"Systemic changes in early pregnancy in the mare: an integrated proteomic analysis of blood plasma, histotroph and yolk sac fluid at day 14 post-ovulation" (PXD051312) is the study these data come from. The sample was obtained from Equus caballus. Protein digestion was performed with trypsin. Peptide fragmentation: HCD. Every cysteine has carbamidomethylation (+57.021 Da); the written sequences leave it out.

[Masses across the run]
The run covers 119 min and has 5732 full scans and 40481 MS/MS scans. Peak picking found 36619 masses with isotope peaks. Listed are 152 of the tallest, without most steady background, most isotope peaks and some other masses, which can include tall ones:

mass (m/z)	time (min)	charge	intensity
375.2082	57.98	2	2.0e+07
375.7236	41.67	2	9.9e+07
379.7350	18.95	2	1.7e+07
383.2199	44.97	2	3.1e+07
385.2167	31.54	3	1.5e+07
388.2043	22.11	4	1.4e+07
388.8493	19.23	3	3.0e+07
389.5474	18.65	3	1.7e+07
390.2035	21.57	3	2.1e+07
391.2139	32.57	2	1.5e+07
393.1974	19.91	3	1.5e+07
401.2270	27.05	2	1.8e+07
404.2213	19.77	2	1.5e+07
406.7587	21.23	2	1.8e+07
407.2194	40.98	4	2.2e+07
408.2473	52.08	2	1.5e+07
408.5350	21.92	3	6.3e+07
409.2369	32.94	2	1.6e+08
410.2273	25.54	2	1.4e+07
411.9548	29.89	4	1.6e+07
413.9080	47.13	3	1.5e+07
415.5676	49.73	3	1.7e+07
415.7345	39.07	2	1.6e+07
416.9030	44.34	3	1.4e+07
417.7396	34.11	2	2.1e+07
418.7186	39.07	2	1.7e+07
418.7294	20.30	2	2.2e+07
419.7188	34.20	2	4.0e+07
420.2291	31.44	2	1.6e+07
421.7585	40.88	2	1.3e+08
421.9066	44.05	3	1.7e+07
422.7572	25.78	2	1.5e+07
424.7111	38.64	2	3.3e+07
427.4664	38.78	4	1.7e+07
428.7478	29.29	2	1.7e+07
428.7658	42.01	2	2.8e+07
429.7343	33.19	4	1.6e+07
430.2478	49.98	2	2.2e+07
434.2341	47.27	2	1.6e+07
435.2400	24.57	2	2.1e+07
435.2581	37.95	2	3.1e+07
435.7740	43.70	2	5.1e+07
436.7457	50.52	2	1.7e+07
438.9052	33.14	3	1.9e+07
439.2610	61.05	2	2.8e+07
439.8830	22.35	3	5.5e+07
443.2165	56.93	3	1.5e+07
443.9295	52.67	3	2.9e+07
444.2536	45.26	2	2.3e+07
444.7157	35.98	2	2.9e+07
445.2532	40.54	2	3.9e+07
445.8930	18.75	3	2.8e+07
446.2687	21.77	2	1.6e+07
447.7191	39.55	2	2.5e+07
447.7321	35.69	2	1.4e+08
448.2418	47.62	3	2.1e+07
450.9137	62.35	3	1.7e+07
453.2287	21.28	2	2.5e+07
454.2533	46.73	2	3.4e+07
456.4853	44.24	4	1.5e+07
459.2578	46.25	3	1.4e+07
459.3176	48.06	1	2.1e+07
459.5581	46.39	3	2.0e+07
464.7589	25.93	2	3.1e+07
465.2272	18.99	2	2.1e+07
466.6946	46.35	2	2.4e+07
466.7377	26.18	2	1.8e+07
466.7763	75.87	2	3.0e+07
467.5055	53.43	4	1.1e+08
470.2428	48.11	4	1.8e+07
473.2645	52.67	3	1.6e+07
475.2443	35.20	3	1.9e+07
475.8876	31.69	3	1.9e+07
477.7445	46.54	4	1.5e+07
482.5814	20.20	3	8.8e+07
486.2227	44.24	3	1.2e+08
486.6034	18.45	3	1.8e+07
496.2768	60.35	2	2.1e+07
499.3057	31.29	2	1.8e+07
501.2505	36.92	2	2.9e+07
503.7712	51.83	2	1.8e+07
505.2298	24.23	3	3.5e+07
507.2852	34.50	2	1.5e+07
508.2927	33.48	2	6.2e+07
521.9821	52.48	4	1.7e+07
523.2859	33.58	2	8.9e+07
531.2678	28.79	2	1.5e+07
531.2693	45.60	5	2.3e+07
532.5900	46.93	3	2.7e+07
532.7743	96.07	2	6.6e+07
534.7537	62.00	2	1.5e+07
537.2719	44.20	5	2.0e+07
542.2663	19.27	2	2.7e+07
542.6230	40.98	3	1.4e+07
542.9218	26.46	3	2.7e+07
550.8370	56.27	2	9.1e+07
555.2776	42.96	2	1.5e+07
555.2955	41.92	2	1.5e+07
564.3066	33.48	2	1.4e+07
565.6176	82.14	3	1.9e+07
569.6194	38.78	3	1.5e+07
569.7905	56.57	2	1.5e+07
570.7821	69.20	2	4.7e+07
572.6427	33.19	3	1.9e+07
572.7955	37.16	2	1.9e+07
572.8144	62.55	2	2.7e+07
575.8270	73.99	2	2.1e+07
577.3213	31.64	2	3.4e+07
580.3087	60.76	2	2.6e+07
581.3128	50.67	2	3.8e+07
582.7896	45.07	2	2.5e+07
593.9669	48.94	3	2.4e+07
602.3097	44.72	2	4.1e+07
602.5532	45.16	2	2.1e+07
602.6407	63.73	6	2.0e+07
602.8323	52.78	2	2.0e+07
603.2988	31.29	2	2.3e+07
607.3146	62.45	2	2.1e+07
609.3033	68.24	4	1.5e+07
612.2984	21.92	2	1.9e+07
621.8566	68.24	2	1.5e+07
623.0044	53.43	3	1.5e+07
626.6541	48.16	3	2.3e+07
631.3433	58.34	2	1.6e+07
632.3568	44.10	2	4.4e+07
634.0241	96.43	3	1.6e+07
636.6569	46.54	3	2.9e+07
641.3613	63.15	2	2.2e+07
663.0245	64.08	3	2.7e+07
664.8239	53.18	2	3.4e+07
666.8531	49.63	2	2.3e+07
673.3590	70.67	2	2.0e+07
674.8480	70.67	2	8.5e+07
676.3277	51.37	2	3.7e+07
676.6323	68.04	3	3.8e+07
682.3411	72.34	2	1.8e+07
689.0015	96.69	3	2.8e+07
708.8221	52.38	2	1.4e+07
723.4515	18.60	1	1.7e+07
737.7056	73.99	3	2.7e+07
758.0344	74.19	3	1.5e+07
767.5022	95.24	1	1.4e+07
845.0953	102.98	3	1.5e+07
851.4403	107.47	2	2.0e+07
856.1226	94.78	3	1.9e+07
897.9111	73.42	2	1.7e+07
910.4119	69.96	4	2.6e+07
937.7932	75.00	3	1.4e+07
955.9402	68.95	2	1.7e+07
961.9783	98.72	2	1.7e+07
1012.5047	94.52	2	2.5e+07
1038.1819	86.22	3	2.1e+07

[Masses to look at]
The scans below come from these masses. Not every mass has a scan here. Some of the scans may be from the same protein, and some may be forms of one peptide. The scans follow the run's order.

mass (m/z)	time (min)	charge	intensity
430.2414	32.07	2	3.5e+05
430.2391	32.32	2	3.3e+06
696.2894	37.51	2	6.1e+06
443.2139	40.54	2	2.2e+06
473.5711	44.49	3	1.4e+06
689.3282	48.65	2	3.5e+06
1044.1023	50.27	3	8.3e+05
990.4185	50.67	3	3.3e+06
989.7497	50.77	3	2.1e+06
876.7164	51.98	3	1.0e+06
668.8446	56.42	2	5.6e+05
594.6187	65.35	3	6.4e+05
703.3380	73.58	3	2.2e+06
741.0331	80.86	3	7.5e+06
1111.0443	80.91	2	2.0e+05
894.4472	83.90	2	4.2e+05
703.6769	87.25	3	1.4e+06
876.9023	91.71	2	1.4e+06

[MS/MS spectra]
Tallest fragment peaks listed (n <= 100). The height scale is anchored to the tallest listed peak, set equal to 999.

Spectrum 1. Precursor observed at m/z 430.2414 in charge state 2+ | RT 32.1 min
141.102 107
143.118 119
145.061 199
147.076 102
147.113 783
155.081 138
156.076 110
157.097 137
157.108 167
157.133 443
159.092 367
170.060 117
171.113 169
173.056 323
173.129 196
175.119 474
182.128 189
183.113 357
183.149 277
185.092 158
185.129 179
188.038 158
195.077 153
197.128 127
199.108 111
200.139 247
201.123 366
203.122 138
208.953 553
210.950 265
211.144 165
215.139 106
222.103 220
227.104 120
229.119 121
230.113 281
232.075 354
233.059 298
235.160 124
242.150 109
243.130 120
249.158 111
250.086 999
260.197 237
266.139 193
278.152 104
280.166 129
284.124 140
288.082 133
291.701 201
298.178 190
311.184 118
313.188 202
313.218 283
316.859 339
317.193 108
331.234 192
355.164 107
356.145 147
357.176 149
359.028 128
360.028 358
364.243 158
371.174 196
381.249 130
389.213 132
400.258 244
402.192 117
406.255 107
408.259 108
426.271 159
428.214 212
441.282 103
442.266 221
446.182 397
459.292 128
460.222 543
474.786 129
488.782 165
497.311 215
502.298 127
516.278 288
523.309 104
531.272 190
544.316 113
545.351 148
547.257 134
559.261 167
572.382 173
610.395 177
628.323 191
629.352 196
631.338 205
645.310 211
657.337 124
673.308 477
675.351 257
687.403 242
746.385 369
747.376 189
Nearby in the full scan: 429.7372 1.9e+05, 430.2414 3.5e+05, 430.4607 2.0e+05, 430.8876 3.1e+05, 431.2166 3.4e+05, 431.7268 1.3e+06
Ion assignments:
| m/z | ion |
|---|---|
| 157.133 | a2 |
| 185.129 | b2 |
| 232.075 | y2-H2O |
| 249.158 | b5^2 |
| 250.086 | y2 |
| 313.218 | b3 |
| 400.258 | b4 |
| 460.222 | y4 |
| 497.311 | b5 |
| 547.257 | y5 |
| 610.395 | b6 |
| 657.337 | y6-H2O |
| 675.351 | y6 |
| 746.385 | y7 |
Plausible peptides:
- IAKSPLCA	strong

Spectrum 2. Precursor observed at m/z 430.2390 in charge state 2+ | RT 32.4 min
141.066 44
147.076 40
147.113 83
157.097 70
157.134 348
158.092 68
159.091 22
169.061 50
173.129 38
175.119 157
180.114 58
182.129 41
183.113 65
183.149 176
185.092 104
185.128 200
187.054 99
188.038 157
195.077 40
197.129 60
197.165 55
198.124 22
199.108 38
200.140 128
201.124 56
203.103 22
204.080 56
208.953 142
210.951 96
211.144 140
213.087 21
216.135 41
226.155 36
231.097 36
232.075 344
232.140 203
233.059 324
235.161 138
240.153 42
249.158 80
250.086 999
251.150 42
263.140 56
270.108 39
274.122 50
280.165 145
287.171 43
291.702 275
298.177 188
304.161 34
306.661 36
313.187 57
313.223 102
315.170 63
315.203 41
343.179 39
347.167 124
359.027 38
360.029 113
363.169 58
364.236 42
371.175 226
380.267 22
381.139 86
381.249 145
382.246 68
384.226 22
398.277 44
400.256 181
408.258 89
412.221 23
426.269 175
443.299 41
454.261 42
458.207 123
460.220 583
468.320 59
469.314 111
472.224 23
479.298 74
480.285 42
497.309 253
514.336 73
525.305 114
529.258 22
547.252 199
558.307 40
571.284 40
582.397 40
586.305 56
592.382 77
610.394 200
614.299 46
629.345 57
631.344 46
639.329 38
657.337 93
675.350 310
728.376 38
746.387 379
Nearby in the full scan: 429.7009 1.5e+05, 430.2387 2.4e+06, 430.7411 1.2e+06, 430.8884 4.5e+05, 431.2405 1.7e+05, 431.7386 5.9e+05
The same precursor as scan 1 and at about the same time. Recurring here: scan 1's b5, b5^2, b6, y2, y4, y5, y6 and y7.
Ion assignments:
| m/z | ion |
|---|---|
| 157.134 | a2 |
| 185.128 | b2 |
| 232.075 | y2-H2O |
| 240.153 | b5-H2O^2 |
| 249.158 | b5^2 |
| 250.086 | y2 |
| 280.165 | int(SPL-H2O) |
| 287.171 | int(AKS) |
| 298.177 | int(SPL) |
| 313.187 | int(KSP) |
| 313.223 | b3 |
| 363.169 | y3 |
| 371.175 | int(PLC) |
| 382.246 | b4-H2O |
| 384.226 | int(AKSP) |
| 400.256 | b4 |
| 426.269 | int(KSPL) |
| 458.207 | int(SPLC) |
| 460.220 | y4 |
| 469.314 | a5 |
| 479.298 | b5-H2O |
| 480.285 | b5-NH3 |
| 497.309 | b5 |
| 547.252 | y5 |
| 582.397 | a6 |
| 592.382 | b6-H2O |
| 610.394 | b6 |
| 657.337 | y6-H2O |
| 675.350 | y6 |
| 728.376 | y7-H2O |
| 746.387 | y7 |
Plausible peptides:
- IAKSPLCA	very strong

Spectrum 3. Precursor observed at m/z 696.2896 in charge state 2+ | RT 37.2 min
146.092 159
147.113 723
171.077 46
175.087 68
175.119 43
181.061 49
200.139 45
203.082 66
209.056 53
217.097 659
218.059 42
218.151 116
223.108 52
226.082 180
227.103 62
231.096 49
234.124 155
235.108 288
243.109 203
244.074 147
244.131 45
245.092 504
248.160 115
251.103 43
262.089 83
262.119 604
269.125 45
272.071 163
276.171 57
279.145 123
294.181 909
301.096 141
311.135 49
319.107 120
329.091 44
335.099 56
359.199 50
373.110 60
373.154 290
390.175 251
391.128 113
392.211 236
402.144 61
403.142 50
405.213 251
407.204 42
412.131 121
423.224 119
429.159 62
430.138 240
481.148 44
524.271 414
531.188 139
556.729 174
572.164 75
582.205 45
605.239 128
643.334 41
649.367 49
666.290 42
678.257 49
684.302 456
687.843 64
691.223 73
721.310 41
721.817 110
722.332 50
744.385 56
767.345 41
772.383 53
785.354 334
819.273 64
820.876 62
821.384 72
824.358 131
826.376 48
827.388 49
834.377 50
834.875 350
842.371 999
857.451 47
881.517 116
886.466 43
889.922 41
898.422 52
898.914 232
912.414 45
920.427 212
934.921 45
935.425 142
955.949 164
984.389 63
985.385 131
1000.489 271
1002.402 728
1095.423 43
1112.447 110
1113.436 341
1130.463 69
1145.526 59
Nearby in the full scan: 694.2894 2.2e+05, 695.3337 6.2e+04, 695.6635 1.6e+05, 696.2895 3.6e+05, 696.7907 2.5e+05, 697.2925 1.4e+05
Ion assignments:
| m/z | ion |
|---|---|
| 147.113 | y1 |
| 218.059 | int(CG) |
| 231.096 | int(TE) |
| 234.124 | a2 |
| 243.109 | int(NQ) |
| 245.092 | b2-NH3 |
| 262.119 | b2 |
| 276.171 | y2-H2O |
| 294.181 | y2 |
| 301.096 | int(CGT-H2O) |
| 319.107 | int(CGT) |
| 373.154 | b3-NH3 |
| 390.175 | b3 |
| 391.128 | int(CTE) |
| 403.142 | int(NQC) |
| 405.213 | y3-H2O |
| 423.224 | y3 |
| 524.271 | y4 |
| 556.729 | y9-H2O^2 |
| 666.290 | y5-H2O |
| 684.302 | y5 |
| 767.345 | y6-H2O |
| 785.354 | y6 |
| 824.358 | y7-H2O |
| 842.371 | y7 |
| 984.389 | y8-H2O |
| 1002.402 | y8 |
| 1112.447 | y9-H2O |
| 1113.436 | y9-NH3 |
| 1130.463 | y9 |
Plausible peptides:
- FNQCGTCTEFK	very strong

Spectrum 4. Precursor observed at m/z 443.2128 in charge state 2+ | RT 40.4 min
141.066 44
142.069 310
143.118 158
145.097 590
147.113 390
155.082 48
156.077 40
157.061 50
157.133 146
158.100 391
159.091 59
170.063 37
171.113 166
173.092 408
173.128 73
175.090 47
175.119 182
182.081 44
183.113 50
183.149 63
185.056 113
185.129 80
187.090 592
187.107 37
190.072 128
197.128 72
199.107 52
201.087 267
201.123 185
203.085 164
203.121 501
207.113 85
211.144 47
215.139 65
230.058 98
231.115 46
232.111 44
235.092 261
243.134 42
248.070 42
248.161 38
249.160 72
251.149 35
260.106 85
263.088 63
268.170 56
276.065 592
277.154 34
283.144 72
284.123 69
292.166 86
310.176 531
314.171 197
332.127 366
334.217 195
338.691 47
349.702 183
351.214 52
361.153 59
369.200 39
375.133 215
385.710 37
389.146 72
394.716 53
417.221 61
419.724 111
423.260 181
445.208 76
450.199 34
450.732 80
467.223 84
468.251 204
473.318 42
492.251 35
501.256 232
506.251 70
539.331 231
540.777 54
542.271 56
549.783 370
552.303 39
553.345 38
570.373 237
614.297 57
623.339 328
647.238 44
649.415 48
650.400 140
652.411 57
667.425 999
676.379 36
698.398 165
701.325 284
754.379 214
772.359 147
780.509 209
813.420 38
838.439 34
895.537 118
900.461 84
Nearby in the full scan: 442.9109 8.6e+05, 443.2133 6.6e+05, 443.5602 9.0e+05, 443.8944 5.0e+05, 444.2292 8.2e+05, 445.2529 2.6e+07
Ion assignments:
| m/z | ion |
|---|---|
| 147.113 | y1 |
| 235.092 | a2 |
| 263.088 | b2 |
| 292.166 | y2-H2O |
| 310.176 | y2 |
| 423.260 | y3 |
| 552.303 | y4 |
| 623.339 | y5 |
| 754.379 | y6 |
Plausible peptides:
- MMAEIYK	strong
Probable second peptide in the scan: TAVCDIPPRGLK, charge 3, m/z 442.91; its peaks: b2 173.092, y4 473.318, y5 570.373, y6 667.425, y7 780.509, y8 895.537

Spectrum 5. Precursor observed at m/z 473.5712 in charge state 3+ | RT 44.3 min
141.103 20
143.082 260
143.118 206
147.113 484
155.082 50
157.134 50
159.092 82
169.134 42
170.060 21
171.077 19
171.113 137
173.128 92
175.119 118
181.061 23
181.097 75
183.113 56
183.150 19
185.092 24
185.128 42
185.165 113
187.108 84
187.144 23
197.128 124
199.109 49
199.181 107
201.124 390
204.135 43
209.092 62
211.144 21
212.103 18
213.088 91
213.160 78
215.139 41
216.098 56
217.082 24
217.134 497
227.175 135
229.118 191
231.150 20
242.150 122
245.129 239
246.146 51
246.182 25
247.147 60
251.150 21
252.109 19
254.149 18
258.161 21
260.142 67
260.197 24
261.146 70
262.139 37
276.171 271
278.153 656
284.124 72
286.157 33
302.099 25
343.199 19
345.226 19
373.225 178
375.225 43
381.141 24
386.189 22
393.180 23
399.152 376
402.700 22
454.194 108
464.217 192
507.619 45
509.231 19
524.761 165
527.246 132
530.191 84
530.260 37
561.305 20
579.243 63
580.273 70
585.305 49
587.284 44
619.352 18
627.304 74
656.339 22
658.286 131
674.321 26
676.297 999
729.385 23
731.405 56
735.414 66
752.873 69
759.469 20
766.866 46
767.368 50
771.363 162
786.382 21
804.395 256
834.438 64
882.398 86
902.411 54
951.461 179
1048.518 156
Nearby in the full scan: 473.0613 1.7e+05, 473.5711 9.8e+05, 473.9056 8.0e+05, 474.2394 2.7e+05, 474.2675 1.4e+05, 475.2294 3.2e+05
Ion assignments:
| m/z | ion |
|---|---|
| 143.082 | b2 |
| 147.113 | y1 |
| 242.150 | b3 |
| 260.142 | y2-H2O |
| 278.153 | y2 |
| 284.124 | int(PDA) |
| 302.099 | int(DAD) |
| 373.225 | int(PFK) |
| 393.180 | y3 |
| 399.152 | int(PDAD) |
| 402.700 | y7^2 |
| 464.217 | y4 |
| 524.761 | y9^2 |
| 530.191 | int(PDADM) |
| 579.243 | y5 |
| 580.273 | y10-H2O^2 |
| 585.305 | int(PFKPD) |
| 656.339 | int(PFKPDA) |
| 658.286 | y6-H2O |
| 676.297 | y6 |
| 786.382 | y7-H2O |
| 804.395 | y7 |
| 951.461 | y8 |
| 1048.518 | y9 |
Plausible peptides:
- AAVEPFKPDADMK	very strong

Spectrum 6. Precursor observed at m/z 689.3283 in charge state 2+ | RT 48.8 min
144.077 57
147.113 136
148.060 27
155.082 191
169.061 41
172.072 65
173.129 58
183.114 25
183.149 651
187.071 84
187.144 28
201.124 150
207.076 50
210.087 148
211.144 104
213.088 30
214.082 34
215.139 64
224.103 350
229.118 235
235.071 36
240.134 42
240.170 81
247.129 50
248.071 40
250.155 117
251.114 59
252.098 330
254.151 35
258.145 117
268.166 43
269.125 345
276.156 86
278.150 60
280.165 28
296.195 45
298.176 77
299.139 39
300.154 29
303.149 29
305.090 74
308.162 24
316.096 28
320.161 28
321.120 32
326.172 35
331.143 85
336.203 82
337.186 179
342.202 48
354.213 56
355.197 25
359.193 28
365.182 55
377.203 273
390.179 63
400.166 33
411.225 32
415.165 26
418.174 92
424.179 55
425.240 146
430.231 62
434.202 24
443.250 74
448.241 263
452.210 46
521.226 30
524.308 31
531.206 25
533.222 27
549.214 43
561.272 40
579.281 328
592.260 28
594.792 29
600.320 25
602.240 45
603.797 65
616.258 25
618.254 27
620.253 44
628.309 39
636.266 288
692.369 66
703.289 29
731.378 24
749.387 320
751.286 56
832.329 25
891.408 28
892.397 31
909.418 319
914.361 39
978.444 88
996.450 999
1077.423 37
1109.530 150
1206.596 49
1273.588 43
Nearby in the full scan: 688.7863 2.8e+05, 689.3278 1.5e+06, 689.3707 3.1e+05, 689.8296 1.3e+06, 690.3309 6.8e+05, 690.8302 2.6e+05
Ion assignments:
| m/z | ion |
|---|---|
| 144.077 | a2 |
| 147.113 | y1 |
| 155.082 | int(GP) |
| 172.072 | b2 |
| 173.129 | int(IS-CO) |
| 183.114 | int(IS-H2O) |
| 183.149 | int(PI-CO) |
| 201.124 | int(IS) |
| 211.144 | int(PI) |
| 248.071 | int(SC) |
| 251.114 | b3-H2O |
| 252.098 | b3-NH3 |
| 258.145 | y2-H2O |
| 268.166 | int(GPI) |
| 269.125 | b3 |
| 276.156 | y2 |
| 280.165 | int(PIS-H2O) |
| 298.176 | int(PIS) |
| 305.090 | int(SCG) |
| 331.143 | int(CGI) |
| 355.197 | int(GPIS) |
| 359.193 | y3-H2O |
| 365.182 | b4-NH3 |
| 377.203 | y3 |
| 418.174 | int(ISCG) |
| 430.231 | y4-H2O |
| 448.241 | y4 |
| 452.210 | b5-NH3 |
| 561.272 | y5-H2O |
| 579.281 | y5 |
| 594.792 | y11-H2O^2 |
| 603.797 | y11^2 |
| 628.309 | int(PISCGI) |
| 692.369 | y6 |
| 731.378 | y7-H2O |
| 749.387 | y7 |
| 891.408 | y8-H2O |
| 892.397 | y8-NH3 |
| 909.418 | y8 |
| 978.444 | y9-H2O |
| 996.450 | y9 |
| 1109.530 | y10 |
| 1206.596 | y11 |
Plausible peptides:
- NGPISCGIMATEK	very strong

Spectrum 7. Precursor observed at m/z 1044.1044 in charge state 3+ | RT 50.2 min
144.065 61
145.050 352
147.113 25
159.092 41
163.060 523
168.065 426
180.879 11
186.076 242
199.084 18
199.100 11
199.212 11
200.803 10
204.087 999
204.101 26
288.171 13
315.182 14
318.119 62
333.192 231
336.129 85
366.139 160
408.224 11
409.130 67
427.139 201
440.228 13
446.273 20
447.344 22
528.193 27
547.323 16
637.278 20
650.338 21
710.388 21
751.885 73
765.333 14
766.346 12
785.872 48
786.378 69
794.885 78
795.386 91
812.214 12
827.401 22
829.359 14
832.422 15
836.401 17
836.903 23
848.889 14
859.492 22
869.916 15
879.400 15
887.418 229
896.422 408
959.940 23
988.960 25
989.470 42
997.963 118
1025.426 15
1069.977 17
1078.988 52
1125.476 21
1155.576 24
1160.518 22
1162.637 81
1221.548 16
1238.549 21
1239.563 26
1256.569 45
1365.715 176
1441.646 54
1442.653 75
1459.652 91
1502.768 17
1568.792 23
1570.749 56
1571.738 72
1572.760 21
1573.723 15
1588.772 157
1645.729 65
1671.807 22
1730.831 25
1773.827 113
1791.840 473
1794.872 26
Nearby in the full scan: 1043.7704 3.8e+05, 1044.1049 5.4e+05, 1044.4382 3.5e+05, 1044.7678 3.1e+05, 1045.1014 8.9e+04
Ion assignments:
| m/z | ion |
|---|---|
| 144.065 | ox HexNAc fragment |
| 147.113 | y1 |
| 159.092 | imm(W) |
| 168.065 | ox HexNAc-2H2O |
| 186.076 | ox HexNAc-H2O |
| 204.087 | ox HexNAc |
| 315.182 | y2-H2O |
| 333.192 | y2 |
| 366.139 | ox HexHexNAc |
| 409.130 | b3-H2O |
| 427.139 | b3 |
| 446.273 | y3 |
| 528.193 | ox Hex2HexNAc |
| 547.323 | y4 |
| 637.278 | b5 |
| 650.338 | y10^2 |
| 710.388 | y5 |
| 765.333 | b6 |
| 794.885 | Y0^2 |
| 795.386 | Y0^2 M+1 |
| 896.422 | Y1^2 |
| 997.963 | Y2^2 |
| 1078.988 | Y3^2 |
| 1125.476 | b9-H2O |
| 1238.549 | b10-H2O |
| 1239.563 | b10-H2O M+1 |
| 1256.569 | b10 |
| 1442.653 | b11 |
| 1588.772 | Y0 |
| 1791.840 | Y1 |
Plausible peptides:
- ECHPIQN[+1540.5285]YTIWK at M+1	strong

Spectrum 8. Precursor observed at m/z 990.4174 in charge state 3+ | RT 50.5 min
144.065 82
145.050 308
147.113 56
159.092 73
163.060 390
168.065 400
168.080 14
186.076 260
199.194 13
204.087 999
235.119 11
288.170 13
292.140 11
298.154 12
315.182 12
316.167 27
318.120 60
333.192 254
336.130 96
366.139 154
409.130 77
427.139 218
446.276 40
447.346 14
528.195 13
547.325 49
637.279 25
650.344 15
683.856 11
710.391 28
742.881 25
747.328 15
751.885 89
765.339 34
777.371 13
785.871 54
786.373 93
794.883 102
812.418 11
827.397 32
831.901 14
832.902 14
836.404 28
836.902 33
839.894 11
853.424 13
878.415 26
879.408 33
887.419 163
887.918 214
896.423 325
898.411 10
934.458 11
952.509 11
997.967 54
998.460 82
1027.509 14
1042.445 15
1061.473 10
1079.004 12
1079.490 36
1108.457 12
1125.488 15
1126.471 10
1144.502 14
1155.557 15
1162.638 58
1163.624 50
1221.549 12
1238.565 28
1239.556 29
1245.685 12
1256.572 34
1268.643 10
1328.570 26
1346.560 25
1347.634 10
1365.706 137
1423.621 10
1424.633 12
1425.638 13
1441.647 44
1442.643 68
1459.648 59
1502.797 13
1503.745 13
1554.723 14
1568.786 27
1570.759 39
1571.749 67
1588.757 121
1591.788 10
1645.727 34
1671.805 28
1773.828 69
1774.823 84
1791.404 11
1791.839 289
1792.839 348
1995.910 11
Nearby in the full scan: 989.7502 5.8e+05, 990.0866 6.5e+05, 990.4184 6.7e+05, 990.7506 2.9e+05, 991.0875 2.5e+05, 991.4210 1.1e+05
Ion assignments:
| m/z | ion |
|---|---|
| 144.065 | ox HexNAc fragment |
| 147.113 | y1 |
| 159.092 | imm(W) |
| 168.065 | ox HexNAc-2H2O |
| 186.076 | ox HexNAc-H2O |
| 204.087 | ox HexNAc |
| 235.119 | int(HP) |
| 315.182 | y2-H2O |
| 316.167 | y2-NH3 |
| 333.192 | y2 |
| 366.139 | ox HexHexNAc |
| 409.130 | b3-H2O |
| 427.139 | b3 |
| 446.276 | y3 |
| 528.195 | ox Hex2HexNAc |
| 547.325 | y4 |
| 637.279 | b5 |
| 650.344 | y10^2 |
| 710.391 | y5 |
| 747.328 | b6-H2O |
| 765.339 | b6 |
| 794.883 | Y0^2 |
| 896.423 | Y1^2 |
| 997.967 | Y2^2 |
| 998.460 | Y2^2 M+1 |
| 1042.445 | b8 |
| 1079.004 | Y3^2 |
| 1125.488 | b9-H2O |
| 1126.471 | b9-NH3 |
| 1162.638 | y9 |
| 1238.565 | b10-H2O |
| 1239.556 | b10-NH3 |
| 1256.572 | b10 |
| 1424.633 | b11-H2O |
| 1425.638 | b11-NH3 |
| 1442.643 | b11 |
| 1588.757 | Y0 |
| 1791.839 | Y1 |
| 1792.839 | Y1 M+1 |
Plausible peptides:
- ECHPIQN[+1378.4757]YTIWK at M+2	strong

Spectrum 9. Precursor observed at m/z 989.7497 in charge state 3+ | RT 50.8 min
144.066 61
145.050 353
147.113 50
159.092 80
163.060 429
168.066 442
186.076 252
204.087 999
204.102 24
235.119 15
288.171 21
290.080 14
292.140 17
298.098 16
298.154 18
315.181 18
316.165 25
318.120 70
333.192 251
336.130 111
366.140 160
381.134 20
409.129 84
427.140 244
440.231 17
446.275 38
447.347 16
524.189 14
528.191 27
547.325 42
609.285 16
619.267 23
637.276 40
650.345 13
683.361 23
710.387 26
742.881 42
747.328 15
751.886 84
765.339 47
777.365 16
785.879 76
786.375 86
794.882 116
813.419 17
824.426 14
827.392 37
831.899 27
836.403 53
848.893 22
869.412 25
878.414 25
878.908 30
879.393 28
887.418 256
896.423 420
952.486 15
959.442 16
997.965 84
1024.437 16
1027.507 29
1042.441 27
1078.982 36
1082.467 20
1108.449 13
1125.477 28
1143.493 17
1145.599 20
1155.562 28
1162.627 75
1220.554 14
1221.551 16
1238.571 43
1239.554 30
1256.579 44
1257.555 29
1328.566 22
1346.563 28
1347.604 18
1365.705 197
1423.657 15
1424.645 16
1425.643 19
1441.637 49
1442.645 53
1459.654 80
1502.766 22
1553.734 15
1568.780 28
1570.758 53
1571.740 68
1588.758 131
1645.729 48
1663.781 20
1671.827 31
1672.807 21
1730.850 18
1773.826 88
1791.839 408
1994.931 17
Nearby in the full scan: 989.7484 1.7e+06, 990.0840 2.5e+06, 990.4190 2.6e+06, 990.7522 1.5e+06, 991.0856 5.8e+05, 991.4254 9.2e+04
Ion assignments:
| m/z | ion |
|---|---|
| 144.066 | ox HexNAc fragment |
| 147.113 | y1 |
| 159.092 | imm(W) |
| 168.066 | ox HexNAc-2H2O |
| 186.076 | ox HexNAc-H2O |
| 204.087 | ox HexNAc |
| 235.119 | int(HP) |
| 290.080 | b2 |
| 298.098 | int(CH) |
| 315.181 | y2-H2O |
| 316.165 | y2-NH3 |
| 333.192 | y2 |
| 366.140 | ox HexHexNAc |
| 409.129 | b3-H2O |
| 427.140 | b3 |
| 446.275 | y3 |
| 524.189 | b4 |
| 528.191 | ox Hex2HexNAc |
| 547.325 | y4 |
| 609.285 | a5 |
| 619.267 | b5-H2O |
| 637.276 | b5 |
| 650.345 | y10^2 |
| 710.387 | y5 |
| 747.328 | b6-H2O |
| 765.339 | b6 |
| 794.882 | Y0^2 |
| 824.426 | y6 |
| 896.423 | Y1^2 |
| 952.486 | y7 |
| 997.965 | Y2^2 |
| 1024.437 | b8-H2O |
| 1042.441 | b8 |
| 1078.982 | Y3^2 |
| 1125.477 | b9-H2O |
| 1143.493 | b9 |
| 1145.599 | y9-NH3 |
| 1162.627 | y9 |
| 1238.571 | b10-H2O |
| 1239.554 | b10-NH3 |
| 1256.579 | b10 |
| 1424.645 | b11-H2O |
| 1425.643 | b11-NH3 |
| 1442.645 | b11 |
| 1588.758 | Y0 |
| 1791.839 | Y1 |
| 1994.931 | Y2 |
Plausible peptides:
- ECHPIQN[+1378.4757]YTIWK	strong

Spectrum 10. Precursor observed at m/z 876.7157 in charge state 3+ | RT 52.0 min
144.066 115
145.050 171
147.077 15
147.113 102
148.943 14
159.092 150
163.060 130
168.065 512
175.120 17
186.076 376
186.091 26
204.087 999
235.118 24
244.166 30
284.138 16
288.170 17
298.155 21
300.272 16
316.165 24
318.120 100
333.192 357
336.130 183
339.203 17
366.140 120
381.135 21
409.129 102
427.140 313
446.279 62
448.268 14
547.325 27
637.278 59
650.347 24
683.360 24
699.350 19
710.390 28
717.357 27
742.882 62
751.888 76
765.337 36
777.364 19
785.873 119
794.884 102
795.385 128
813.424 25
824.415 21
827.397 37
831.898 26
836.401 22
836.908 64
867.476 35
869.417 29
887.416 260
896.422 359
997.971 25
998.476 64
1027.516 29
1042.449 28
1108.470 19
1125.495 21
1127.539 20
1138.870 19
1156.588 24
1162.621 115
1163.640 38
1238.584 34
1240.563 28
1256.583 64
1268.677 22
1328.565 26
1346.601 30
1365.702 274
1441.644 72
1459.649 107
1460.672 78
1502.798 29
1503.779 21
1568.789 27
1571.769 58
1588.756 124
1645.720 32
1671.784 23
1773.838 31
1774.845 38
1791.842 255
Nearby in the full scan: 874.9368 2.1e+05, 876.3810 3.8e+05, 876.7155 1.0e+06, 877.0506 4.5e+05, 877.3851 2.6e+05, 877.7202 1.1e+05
Ion assignments:
| m/z | ion |
|---|---|
| 144.066 | ox HexNAc fragment |
| 147.113 | y1 |
| 159.092 | imm(W) |
| 168.065 | ox HexNAc-2H2O |
| 186.076 | ox HexNAc-H2O |
| 204.087 | ox HexNAc |
| 235.118 | int(HP) |
| 316.165 | y2-NH3 |
| 333.192 | y2 |
| 339.203 | int(PIQ) |
| 366.140 | ox HexHexNAc |
| 409.129 | b3-H2O |
| 427.140 | b3 |
| 446.279 | y3 |
| 547.325 | y4 |
| 637.278 | b5 |
| 650.347 | y10^2 |
| 710.390 | y5 |
| 717.357 | int(PIQNYT) |
| 765.337 | b6 |
| 794.884 | Y0^2 |
| 795.385 | Y0^2 M+1 |
| 896.422 | Y1^2 |
| 997.971 | Y2^2 |
| 1042.449 | b8 |
| 1125.495 | b9-H2O |
| 1162.621 | y9 |
| 1238.584 | b10-H2O |
| 1256.583 | b10 |
| 1588.756 | Y0 |
| 1791.842 | Y1 |
Plausible peptides:
- ECHPIQNYTIWK carrying about 1038 Da of N-glycan of unsettled composition, taking the precursor as the M+1 isotope peak	strong

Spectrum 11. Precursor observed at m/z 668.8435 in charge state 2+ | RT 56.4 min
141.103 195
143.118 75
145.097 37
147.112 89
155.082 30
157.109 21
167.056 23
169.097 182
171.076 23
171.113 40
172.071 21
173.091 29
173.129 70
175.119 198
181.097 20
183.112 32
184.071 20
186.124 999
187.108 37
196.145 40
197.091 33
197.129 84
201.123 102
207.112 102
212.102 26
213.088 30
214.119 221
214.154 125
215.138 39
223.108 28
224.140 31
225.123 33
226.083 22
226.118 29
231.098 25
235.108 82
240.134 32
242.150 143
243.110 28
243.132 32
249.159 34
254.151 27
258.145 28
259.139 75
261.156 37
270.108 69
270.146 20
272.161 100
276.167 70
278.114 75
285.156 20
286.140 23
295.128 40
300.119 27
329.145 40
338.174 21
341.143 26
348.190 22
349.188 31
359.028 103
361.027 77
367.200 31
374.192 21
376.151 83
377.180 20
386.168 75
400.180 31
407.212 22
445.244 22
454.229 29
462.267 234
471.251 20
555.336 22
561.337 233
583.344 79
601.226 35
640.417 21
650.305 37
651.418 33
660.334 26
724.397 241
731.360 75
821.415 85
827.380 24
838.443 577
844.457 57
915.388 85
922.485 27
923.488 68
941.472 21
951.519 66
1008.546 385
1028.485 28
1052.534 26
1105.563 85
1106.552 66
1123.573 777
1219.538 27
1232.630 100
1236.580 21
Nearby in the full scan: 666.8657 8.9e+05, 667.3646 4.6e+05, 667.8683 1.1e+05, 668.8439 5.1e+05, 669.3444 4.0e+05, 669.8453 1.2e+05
Ion assignments:
| m/z | ion |
|---|---|
| 143.118 | int(GI-CO) |
| 157.109 | y1-H2O |
| 169.097 | int(VS-H2O) |
| 171.113 | int(GI) |
| 173.129 | int(VT-CO) |
| 175.119 | y1 |
| 183.112 | int(VT-H2O) |
| 186.124 | a2 |
| 187.108 | int(VS) |
| 197.091 | b2-NH3 |
| 201.123 | int(VT) |
| 214.119 | b2 |
| 259.139 | y2-NH3 |
| 276.167 | y2 |
| 278.114 | int(NY) |
| 285.156 | int(GIN) |
| 286.140 | int(DGI) |
| 329.145 | b3 |
| 377.180 | int(NYV) |
| 386.168 | b4 |
| 400.180 | int(DGIN) |
| 445.244 | y4-NH3 |
| 462.267 | y4 |
| 561.337 | y5 |
| 660.334 | precursor-NH3^2 |
| 724.397 | y6 |
| 821.415 | y7-NH3 |
| 838.443 | y7 |
| 951.519 | y8 |
| 1008.546 | y9 |
| 1105.563 | y10-H2O |
| 1106.552 | y10-NH3 |
| 1123.573 | y10 |
Plausible peptides:
- NVDGINYVSVTR	very strong

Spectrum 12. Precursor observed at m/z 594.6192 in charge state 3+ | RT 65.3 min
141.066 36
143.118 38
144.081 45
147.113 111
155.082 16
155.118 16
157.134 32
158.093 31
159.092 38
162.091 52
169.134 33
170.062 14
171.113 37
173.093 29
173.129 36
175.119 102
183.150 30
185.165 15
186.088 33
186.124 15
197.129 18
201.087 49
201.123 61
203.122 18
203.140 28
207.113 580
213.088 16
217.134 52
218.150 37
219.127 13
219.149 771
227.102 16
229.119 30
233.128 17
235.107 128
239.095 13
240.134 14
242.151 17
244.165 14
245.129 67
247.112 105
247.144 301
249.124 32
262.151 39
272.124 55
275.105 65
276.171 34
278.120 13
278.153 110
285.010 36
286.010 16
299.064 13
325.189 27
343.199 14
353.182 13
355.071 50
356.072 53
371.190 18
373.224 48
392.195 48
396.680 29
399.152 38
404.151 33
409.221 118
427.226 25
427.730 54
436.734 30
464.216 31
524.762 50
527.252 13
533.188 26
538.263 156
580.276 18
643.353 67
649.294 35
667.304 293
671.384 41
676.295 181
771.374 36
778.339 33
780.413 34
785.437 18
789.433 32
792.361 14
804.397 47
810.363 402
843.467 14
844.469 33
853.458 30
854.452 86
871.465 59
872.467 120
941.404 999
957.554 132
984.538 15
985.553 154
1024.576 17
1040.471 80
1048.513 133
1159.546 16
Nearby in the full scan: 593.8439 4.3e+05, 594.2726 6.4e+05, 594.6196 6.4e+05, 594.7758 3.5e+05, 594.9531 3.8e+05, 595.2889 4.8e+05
Compared with scan 5, the neutral mass is about 363.14 Da heavier. Shared peaks include that scan's y1, y2, y4, y6, y7, y9 and y9^2.
Ion assignments:
| m/z | ion |
|---|---|
| 147.113 | y1 |
| 207.113 | a2 |
| 235.107 | b2 |
| 278.153 | y2 |
| 464.216 | y4 |
| 524.762 | y9^2 |
| 580.276 | y10-H2O^2 |
| 676.295 | y6 |
| 804.397 | y7 |
| 1048.513 | y9 |
| 1159.546 | y10-H2O |
Plausible peptides:
- SFEAAVEPFKPDADMK	moderate

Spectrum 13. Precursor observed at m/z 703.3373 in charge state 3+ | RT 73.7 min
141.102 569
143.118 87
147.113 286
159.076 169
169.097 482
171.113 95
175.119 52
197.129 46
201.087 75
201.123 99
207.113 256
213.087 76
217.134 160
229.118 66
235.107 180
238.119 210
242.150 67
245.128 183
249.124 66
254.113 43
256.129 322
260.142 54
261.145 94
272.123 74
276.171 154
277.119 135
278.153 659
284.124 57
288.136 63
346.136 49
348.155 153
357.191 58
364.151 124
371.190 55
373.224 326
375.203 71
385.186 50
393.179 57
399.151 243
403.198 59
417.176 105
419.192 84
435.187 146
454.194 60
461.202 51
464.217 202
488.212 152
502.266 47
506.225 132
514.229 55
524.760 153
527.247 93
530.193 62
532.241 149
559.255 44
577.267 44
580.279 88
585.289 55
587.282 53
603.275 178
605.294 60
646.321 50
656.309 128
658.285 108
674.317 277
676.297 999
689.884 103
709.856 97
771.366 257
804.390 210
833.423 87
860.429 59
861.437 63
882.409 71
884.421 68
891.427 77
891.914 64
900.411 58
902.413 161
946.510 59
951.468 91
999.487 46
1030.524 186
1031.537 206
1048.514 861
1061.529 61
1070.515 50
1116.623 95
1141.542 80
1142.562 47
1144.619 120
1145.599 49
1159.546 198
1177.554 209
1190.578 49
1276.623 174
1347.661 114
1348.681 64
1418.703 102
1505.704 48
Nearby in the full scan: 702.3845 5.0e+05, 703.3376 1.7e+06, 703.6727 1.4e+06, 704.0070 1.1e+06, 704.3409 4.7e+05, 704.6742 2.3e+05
Against scan 5, this peptide measures about 689.30 Da heavier. The peaks in common include scan 5's y2, y3, y4, y6, y7, y8, y9 and y9^2.
Ion assignments:
| m/z | ion |
|---|---|
| 147.113 | y1 |
| 159.076 | b2 |
| 238.119 | b3-H2O |
| 242.150 | int(AAV) |
| 254.113 | int(EAA-H2O) |
| 256.129 | b3 |
| 260.142 | y2-H2O |
| 272.123 | int(EAA) |
| 278.153 | y2 |
| 284.124 | int(PDA) |
| 348.155 | int(FEA) |
| 364.151 | int(SFE) |
| 371.190 | int(EAAV) |
| 373.224 | int(PFK) |
| 393.179 | y3 |
| 399.151 | int(PDAD) |
| 403.198 | int(PASF) |
| 419.192 | int(FEAA) |
| 435.187 | int(ASFE) |
| 464.217 | y4 |
| 502.266 | int(EPFK) |
| 524.760 | y9^2 |
| 530.193 | int(PDADM) |
| 532.241 | int(PASFE) |
| 580.279 | y10-H2O^2 |
| 603.275 | int(PASFEA) |
| 658.285 | y6-H2O |
| 676.297 | y6 |
| 709.856 | y13^2 |
| 804.390 | y7 |
| 891.427 | y16^2 |
| 951.468 | y8 |
| 1048.514 | y9 |
| 1159.546 | y10-H2O |
| 1177.554 | y10 |
| 1276.623 | y11 |
| 1347.661 | y12 |
| 1418.703 | y13 |
Plausible peptides:
- GTPASFEAAVEPFKPDADMK	very strong

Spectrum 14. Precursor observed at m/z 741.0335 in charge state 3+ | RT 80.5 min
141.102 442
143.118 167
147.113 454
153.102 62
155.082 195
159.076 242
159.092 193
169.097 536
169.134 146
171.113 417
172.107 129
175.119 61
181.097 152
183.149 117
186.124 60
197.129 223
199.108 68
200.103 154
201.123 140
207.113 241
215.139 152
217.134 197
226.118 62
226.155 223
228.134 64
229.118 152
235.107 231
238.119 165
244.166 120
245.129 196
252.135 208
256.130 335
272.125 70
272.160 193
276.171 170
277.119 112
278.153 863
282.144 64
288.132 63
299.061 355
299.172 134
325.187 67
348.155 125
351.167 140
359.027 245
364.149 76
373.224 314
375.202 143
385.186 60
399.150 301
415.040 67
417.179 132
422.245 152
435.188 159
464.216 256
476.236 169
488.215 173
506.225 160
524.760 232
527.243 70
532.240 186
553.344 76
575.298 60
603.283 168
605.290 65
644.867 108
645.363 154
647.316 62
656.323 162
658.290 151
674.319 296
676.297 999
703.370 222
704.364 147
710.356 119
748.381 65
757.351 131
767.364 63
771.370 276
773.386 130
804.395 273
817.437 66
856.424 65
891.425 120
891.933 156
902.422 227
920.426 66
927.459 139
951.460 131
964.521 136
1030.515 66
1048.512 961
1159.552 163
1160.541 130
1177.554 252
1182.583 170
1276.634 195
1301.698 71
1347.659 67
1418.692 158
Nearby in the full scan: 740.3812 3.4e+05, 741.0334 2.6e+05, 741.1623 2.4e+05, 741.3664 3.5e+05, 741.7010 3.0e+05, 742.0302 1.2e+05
Against scan 13, this peptide measures about 113.09 Da heavier. Shared peaks include that scan's y8, y9, y9^2, y10, y11, y12, y13 and y16^2. Shifted by that mass: scan 13's b2 to 272.160 (b3 here).
Ion assignments:
| m/z | ion |
|---|---|
| 143.118 | a2 |
| 147.113 | y1 |
| 153.102 | b2-H2O |
| 171.113 | b2 |
| 238.119 | int(GTP-H2O) |
| 244.166 | a3 |
| 256.130 | int(GTP) |
| 272.125 | int(EAA) |
| 272.160 | b3 |
| 278.153 | y2 |
| 348.155 | int(FEA) |
| 364.149 | int(SFE) |
| 373.224 | int(PFK) |
| 399.150 | int(PDAD) |
| 435.188 | int(ASFE) |
| 464.216 | y4 |
| 476.236 | y8^2 |
| 524.760 | y9^2 |
| 532.240 | int(PASFE) |
| 658.290 | y6-H2O |
| 676.297 | y6 |
| 804.395 | y7 |
| 856.424 | b9-H2O |
| 891.425 | y16^2 |
| 891.933 | y16^2 M+1 |
| 927.459 | b10-H2O |
| 951.460 | y8 |
| 1048.512 | y9 |
| 1159.552 | y10-H2O |
| 1177.554 | y10 |
| 1276.634 | y11 |
| 1347.659 | y12 |
| 1418.692 | y13 |
Plausible peptides:
- LGTPASFEAAVEPFKPDADMK	very strong

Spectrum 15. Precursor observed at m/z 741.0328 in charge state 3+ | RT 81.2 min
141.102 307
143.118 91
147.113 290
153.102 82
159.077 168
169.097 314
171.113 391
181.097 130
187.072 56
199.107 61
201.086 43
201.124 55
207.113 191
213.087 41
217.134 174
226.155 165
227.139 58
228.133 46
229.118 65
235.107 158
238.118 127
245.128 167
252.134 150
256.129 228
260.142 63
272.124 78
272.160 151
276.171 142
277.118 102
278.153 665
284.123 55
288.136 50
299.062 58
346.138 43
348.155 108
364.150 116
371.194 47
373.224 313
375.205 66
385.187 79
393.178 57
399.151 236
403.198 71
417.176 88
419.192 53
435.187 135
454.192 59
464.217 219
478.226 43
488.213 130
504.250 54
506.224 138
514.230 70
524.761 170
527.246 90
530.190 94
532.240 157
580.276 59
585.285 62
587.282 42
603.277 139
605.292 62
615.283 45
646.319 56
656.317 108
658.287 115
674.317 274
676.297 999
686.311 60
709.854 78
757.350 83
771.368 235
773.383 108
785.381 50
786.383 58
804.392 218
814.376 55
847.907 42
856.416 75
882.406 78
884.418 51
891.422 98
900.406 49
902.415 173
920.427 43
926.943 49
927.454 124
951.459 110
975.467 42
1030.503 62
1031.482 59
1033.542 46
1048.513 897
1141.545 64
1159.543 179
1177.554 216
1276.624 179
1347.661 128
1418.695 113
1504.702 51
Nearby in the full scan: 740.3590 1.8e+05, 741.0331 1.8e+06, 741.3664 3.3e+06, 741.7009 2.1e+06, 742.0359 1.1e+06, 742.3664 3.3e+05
The same precursor as scan 14. Recurring here: that scan's y8, y9, y9^2, y10, y11, y12, y13 and y16^2.
Ion assignments:
| m/z | ion |
|---|---|
| 141.102 | int(PA-CO) |
| 143.118 | a2 |
| 147.113 | y1 |
| 153.102 | b2-H2O |
| 159.077 | int(GT) |
| 169.097 | int(PA) |
| 171.113 | b2 |
| 181.097 | int(TP-H2O) |
| 187.072 | int(DA) |
| 199.107 | int(TP) |
| 201.086 | int(EA) |
| 201.124 | int(VE-CO) |
| 207.113 | int(SF-CO) |
| 213.087 | int(PD) |
| 217.134 | int(PF-CO) |
| 226.155 | int(KP) |
| 229.118 | int(VE) |
| 235.107 | int(SF) |
| 238.118 | int(GTP-H2O) |
| 245.128 | int(PF) |
| 256.129 | int(GTP) |
| 260.142 | y2-H2O |
| 272.124 | int(EAA) |
| 272.160 | b3 |
| 276.171 | int(FK) |
| 277.118 | int(FE) |
| 278.153 | y2 |
| 284.123 | int(PDA) |
| 346.138 | int(SFE-H2O) |
| 348.155 | int(FEA) |
| 364.150 | int(SFE) |
| 371.194 | int(EAAV) |
| 373.224 | int(PFK) |
| 393.178 | y3 |
| 399.151 | int(PDAD) |
| 403.198 | int(PASF) |
| 419.192 | int(FEAA) |
| 435.187 | int(ASFE) |
| 464.217 | y4 |
| 524.761 | y9^2 |
| 530.190 | int(PDADM) |
| 532.240 | int(PASFE) |
| 580.276 | y10-H2O^2 |
| 603.277 | int(PASFEA) |
| 658.287 | y6-H2O |
| 676.297 | y6 |
| 709.854 | y13^2 |
| 785.381 | b8-H2O |
| 786.383 | y7-H2O |
| 804.392 | y7 |
| 847.907 | y15^2 |
| 856.416 | b9-H2O |
| 891.422 | y16^2 |
| 926.943 | y17^2 |
| 927.454 | b10-H2O |
| 951.459 | y8 |
| 975.467 | y18^2 |
| 1030.503 | y9-H2O |
| 1031.482 | y9-NH3 |
| 1048.513 | y9 |
| 1159.543 | y10-H2O |
| 1177.554 | y10 |
| 1276.624 | y11 |
| 1347.661 | y12 |
| 1418.695 | y13 |
Plausible peptides:
- LGTPASFEAAVEPFKPDADMK	very strong

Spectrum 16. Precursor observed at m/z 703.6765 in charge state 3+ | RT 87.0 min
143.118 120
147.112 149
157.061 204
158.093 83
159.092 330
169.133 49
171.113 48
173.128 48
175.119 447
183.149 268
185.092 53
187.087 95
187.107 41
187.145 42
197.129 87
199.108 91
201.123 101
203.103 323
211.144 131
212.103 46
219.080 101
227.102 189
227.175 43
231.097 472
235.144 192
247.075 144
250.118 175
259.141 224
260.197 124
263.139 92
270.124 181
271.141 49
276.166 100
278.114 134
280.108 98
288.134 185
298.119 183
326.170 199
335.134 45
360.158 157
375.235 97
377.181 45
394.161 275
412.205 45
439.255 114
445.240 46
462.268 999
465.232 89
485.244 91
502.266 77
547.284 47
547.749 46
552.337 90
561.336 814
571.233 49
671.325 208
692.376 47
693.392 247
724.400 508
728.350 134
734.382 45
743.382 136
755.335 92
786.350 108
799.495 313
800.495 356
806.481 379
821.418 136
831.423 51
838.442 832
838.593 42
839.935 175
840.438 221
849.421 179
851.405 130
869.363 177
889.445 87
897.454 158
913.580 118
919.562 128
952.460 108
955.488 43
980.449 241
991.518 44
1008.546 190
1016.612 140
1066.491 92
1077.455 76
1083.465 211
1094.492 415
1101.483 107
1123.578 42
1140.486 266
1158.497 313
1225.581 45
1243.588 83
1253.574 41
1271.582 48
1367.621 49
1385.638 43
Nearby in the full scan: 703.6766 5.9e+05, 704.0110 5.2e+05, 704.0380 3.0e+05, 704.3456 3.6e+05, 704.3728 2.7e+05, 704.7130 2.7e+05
Relative to scan 11, the neutral mass is about 772.34 Da heavier. Shared peaks include scan 11's y1, y2, y4, y5, y6, y7, y9 and y10. Shifted by that mass: scan 11's b3 to 1101.483 (b8 here), b4 to 1158.497 (b9 here).
Ion assignments:
| m/z | ion |
|---|---|
| 143.118 | int(GI-CO) |
| 158.093 | y1-NH3 |
| 159.092 | imm(W) |
| 171.113 | int(GI) |
| 173.128 | int(VT-CO) |
| 175.119 | y1 |
| 187.107 | int(VS) |
| 201.123 | int(VT) |
| 235.144 | int(YV-CO) |
| 250.118 | int(NY-CO) |
| 259.141 | y2-NH3 |
| 263.139 | int(YV) |
| 276.166 | y2 |
| 278.114 | int(NY) |
| 288.134 | a2 |
| 298.119 | b2-H2O |
| 375.235 | y3 |
| 377.181 | int(NYV) |
| 445.240 | y4-NH3 |
| 462.268 | y4 |
| 485.244 | int(RNVD) |
| 561.336 | y5 |
| 724.400 | y6 |
| 821.418 | y7-NH3 |
| 831.423 | y14-NH3^2 |
| 838.442 | y7 |
| 839.935 | y14^2 |
| 840.438 | y14^2 M+1 |
| 869.363 | b6-H2O |
| 897.454 | y15^2 |
| 991.518 | y9-NH3 |
| 1008.546 | y9 |
| 1083.465 | b8-H2O |
| 1101.483 | b8 |
| 1123.578 | y10 |
| 1140.486 | b9-H2O |
| 1158.497 | b9 |
| 1243.588 | a10 |
| 1253.574 | b10-H2O |
| 1271.582 | b10 |
| 1367.621 | b11-H2O |
Plausible peptides:
- EWDWRNVDGINYVSVTR	very strong

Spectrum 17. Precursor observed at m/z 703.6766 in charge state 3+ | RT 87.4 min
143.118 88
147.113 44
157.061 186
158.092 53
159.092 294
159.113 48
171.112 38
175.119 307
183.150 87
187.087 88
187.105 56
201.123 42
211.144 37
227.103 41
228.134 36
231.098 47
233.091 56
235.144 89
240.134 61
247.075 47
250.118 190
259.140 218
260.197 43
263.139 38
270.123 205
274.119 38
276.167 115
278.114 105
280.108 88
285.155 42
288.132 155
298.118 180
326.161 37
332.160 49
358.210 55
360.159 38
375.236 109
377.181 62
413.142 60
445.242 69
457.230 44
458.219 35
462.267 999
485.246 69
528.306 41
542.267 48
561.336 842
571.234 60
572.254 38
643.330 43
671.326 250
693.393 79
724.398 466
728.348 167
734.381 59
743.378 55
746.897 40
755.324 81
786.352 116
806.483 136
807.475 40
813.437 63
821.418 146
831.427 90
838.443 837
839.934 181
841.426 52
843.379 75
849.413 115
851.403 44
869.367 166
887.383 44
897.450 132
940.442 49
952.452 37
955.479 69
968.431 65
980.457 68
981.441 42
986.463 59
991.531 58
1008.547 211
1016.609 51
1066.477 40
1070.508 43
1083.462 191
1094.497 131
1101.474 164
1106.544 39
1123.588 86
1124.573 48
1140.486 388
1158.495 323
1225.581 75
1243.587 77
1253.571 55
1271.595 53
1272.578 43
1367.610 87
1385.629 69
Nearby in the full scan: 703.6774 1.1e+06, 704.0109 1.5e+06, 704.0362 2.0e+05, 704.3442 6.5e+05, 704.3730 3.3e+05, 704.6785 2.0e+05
Same precursor as scan 16 and at about the same time. Shared peaks include scan 16's y3, y4, y5, y6, y7, y9, y14^2 and y15^2.
Ion assignments:
| m/z | ion |
|---|---|
| 143.118 | int(GI-CO) |
| 158.092 | y1-NH3 |
| 159.092 | imm(W) |
| 171.112 | int(GI) |
| 175.119 | y1 |
| 201.123 | int(VT) |
| 228.134 | int(IN) |
| 235.144 | int(YV-CO) |
| 250.118 | int(NY-CO) |
| 259.140 | y2-NH3 |
| 263.139 | int(YV) |
| 276.167 | y2 |
| 278.114 | int(NY) |
| 285.155 | int(GIN) |
| 288.132 | a2 |
| 298.118 | b2-H2O |
| 358.210 | y3-NH3 |
| 375.236 | y3 |
| 377.181 | int(NYV) |
| 413.142 | b3-H2O |
| 445.242 | y4-NH3 |
| 457.230 | int(WRN) |
| 462.267 | y4 |
| 485.246 | int(RNVD) |
| 561.336 | y5 |
| 571.234 | b9-NH3^2 |
| 572.254 | int(DWRN) |
| 724.398 | y6 |
| 746.897 | y13^2 |
| 755.324 | b5-H2O |
| 821.418 | y7-NH3 |
| 831.427 | y14-NH3^2 |
| 838.443 | y7 |
| 839.934 | y14^2 |
| 869.367 | b6-H2O |
| 887.383 | b6 |
| 897.450 | y15^2 |
| 968.431 | b7-H2O |
| 1008.547 | y9 |
| 1083.462 | b8-H2O |
| 1101.474 | b8 |
| 1106.544 | y10-NH3 |
| 1140.486 | b9-H2O |
| 1158.495 | b9 |
| 1253.571 | b10-H2O |
| 1367.610 | b11-H2O |
| 1385.629 | b11 |
Plausible peptides:
- EWDWRNVDGINYVSVTR	very strong

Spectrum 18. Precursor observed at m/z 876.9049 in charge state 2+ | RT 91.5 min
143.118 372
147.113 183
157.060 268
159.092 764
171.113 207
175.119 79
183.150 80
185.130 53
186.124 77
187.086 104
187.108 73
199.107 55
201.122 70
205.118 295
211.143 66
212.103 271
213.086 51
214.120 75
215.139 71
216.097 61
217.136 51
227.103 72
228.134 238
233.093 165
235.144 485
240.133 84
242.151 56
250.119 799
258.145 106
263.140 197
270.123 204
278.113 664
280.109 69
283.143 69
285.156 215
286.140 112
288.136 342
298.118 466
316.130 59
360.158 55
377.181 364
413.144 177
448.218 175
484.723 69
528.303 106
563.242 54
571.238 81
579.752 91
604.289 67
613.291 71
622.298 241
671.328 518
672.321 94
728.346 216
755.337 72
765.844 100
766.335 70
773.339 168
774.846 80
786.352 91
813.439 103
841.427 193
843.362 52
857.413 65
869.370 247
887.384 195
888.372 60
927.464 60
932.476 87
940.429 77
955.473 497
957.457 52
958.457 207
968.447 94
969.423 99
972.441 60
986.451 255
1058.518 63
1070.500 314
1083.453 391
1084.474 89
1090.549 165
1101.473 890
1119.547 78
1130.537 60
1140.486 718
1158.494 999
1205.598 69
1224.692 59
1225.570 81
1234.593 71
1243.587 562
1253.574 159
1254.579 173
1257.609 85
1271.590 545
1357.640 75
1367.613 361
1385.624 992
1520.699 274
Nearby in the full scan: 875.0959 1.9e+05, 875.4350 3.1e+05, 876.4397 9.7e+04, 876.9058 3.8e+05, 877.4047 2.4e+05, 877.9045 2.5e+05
Relative to scan 16, the neutral mass is about 356.21 Da lighter. The peaks in common include scan 16's b8, b9 and b10. Moved by the same mass: scan 16's y5 to 205.118 (y2 here).
Ion assignments:
| m/z | ion |
|---|---|
| 143.118 | int(GI-CO) |
| 159.092 | imm(W) |
| 171.113 | int(GI) |
| 186.124 | int(NV-CO) |
| 187.108 | y2-H2O |
| 205.118 | y2 |
| 214.120 | int(NV) |
| 228.134 | int(IN) |
| 235.144 | int(YV-CO) |
| 250.119 | int(NY-CO) |
| 263.140 | int(YV) |
| 278.113 | int(NY) |
| 285.156 | int(GIN) |
| 286.140 | int(DGI) |
| 288.136 | a2 |
| 298.118 | b2-H2O |
| 316.130 | b2 |
| 377.181 | int(NYV) |
| 413.144 | b3-H2O |
| 448.218 | int(GINY) |
| 484.723 | b7-H2O^2 |
| 571.238 | b9-NH3^2 |
| 579.752 | b9^2 |
| 755.337 | b5-H2O |
| 765.844 | b12-H2O^2 |
| 766.335 | b12-NH3^2 |
| 773.339 | b5 |
| 774.846 | b12^2 |
| 869.370 | b6-H2O |
| 887.384 | b6 |
| 958.457 | a7 |
| 968.447 | b7-H2O |
| 969.423 | b7-NH3 |
| 986.451 | b7 |
| 1083.453 | b8-H2O |
| 1101.473 | b8 |
| 1119.547 | y10-NH3 |
| 1140.486 | b9-H2O |
| 1158.494 | b9 |
| 1243.587 | a10 |
| 1253.574 | b10-H2O |
| 1254.579 | b10-H2O M+1 |
| 1271.590 | b10 |
| 1367.613 | b11-H2O |
| 1385.624 | b11 |
Plausible peptides:
- EWDWRNVDGINYVS	very strong

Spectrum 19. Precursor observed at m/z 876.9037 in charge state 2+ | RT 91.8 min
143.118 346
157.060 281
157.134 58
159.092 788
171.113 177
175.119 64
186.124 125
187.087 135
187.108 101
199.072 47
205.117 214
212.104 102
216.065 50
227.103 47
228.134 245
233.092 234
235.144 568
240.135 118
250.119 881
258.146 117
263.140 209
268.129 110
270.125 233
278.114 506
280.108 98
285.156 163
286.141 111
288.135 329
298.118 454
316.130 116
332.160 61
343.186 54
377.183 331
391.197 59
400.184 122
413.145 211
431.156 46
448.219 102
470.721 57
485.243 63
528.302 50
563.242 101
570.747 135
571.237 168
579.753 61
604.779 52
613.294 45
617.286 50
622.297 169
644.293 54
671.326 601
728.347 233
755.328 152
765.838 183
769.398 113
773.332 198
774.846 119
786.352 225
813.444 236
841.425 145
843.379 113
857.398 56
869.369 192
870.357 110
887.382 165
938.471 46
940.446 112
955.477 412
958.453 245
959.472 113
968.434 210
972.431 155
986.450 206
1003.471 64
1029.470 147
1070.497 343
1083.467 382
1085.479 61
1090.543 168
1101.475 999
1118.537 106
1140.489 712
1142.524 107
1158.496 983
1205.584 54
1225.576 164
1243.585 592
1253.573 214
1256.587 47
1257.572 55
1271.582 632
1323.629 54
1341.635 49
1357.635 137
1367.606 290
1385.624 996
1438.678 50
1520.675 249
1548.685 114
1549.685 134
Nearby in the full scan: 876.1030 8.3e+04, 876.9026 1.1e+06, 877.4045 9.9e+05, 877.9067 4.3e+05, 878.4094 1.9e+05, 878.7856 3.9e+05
The same precursor as scan 18 and at about the same time. The peaks in common include scan 18's b7, b8, b9, b9^2, b10, b11, b12^2 and y2.
Ion assignments:
| m/z | ion |
|---|---|
| 143.118 | int(GI-CO) |
| 159.092 | imm(W) |
| 171.113 | int(GI) |
| 187.108 | y2-H2O |
| 205.117 | y2 |
| 228.134 | int(IN) |
| 235.144 | int(YV-CO) |
| 250.119 | int(NY-CO) |
| 263.140 | int(YV) |
| 278.114 | int(NY) |
| 285.156 | int(GIN) |
| 286.141 | int(DGI) |
| 288.135 | a2 |
| 298.118 | b2-H2O |
| 316.130 | b2 |
| 343.186 | int(WR) |
| 377.183 | int(NYV) |
| 391.197 | int(INY) |
| 400.184 | int(DGIN) |
| 413.145 | b3-H2O |
| 431.156 | b3 |
| 448.219 | int(GINY) |
| 485.243 | int(RNVD) |
| 570.747 | b9-H2O^2 |
| 571.237 | b9-NH3^2 |
| 579.753 | b9^2 |
| 644.293 | int(WDWR) |
| 755.328 | b5-H2O |
| 765.838 | b12-H2O^2 |
| 773.332 | b5 |
| 774.846 | b12^2 |
| 869.369 | b6-H2O |
| 870.357 | b6-NH3 |
| 887.382 | b6 |
| 958.453 | a7 |
| 968.434 | b7-H2O |
| 986.450 | b7 |
| 1083.467 | b8-H2O |
| 1101.475 | b8 |
| 1140.489 | b9-H2O |
| 1158.496 | b9 |
| 1243.585 | a10 |
| 1253.573 | b10-H2O |
| 1271.582 | b10 |
| 1357.635 | a11 |
| 1367.606 | b11-H2O |
| 1385.624 | b11 |
| 1548.685 | b12 |
| 1549.685 | b12 M+1 |
Plausible peptides:
- EWDWRNVDGINYVS	very strong

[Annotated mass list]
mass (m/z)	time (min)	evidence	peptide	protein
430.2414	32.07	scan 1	IAKSPLCA	SCGB1A1
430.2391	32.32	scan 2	IAKSPLCA	SCGB1A1
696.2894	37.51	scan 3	FNQCGTCTEFK	CTSZ
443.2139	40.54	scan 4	MMAEIYK	CTSZ
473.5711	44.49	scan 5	AAVEPFKPDADMK	SCGB1A1
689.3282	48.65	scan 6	NGPISCGIMATEK	CTSZ
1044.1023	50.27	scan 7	ECHPIQN[+1540.5285]YTIWK at M+1	CTSZ
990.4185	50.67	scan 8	ECHPIQN[+1378.4757]YTIWK at M+2	CTSZ
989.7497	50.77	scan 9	ECHPIQN[+1378.4757]YTIWK	CTSZ
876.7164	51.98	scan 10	ECHPIQNYTIWK carrying about 1038 Da of N-glycan of unsettled composition, taking the precursor as the M+1 isotope peak	CTSZ
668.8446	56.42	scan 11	NVDGINYVSVTR	CTSZ
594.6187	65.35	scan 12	SFEAAVEPFKPDADMK (uncertain)	SCGB1A1, if the peptide is right
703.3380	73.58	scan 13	GTPASFEAAVEPFKPDADMK	SCGB1A1
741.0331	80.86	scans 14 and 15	LGTPASFEAAVEPFKPDADMK	SCGB1A1
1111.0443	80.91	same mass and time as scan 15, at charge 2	LGTPASFEAAVEPFKPDADMK	SCGB1A1
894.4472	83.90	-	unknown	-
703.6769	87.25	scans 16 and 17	EWDWRNVDGINYVSVTR	CTSZ
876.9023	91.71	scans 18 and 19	EWDWRNVDGINYVS	CTSZ

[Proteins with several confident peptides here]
- Scans 1, 2, 5, 13, 14 and 15: 4 peptides of Uteroglobin (SCGB1A1, Q8MKG2). These scans cover residues 36-56 and 84-91 of its 91 residues. Scan 12 may belong here too.
- Scans 3, 4, 6, 7, 8, 9, 10, 11, 16, 17, 18 and 19: 7 peptides of Cathepsin Z (CTSZ, A0A9L0SA27). These scans cover residues 64-80, 166-188 and 201-220 of its 342 residues.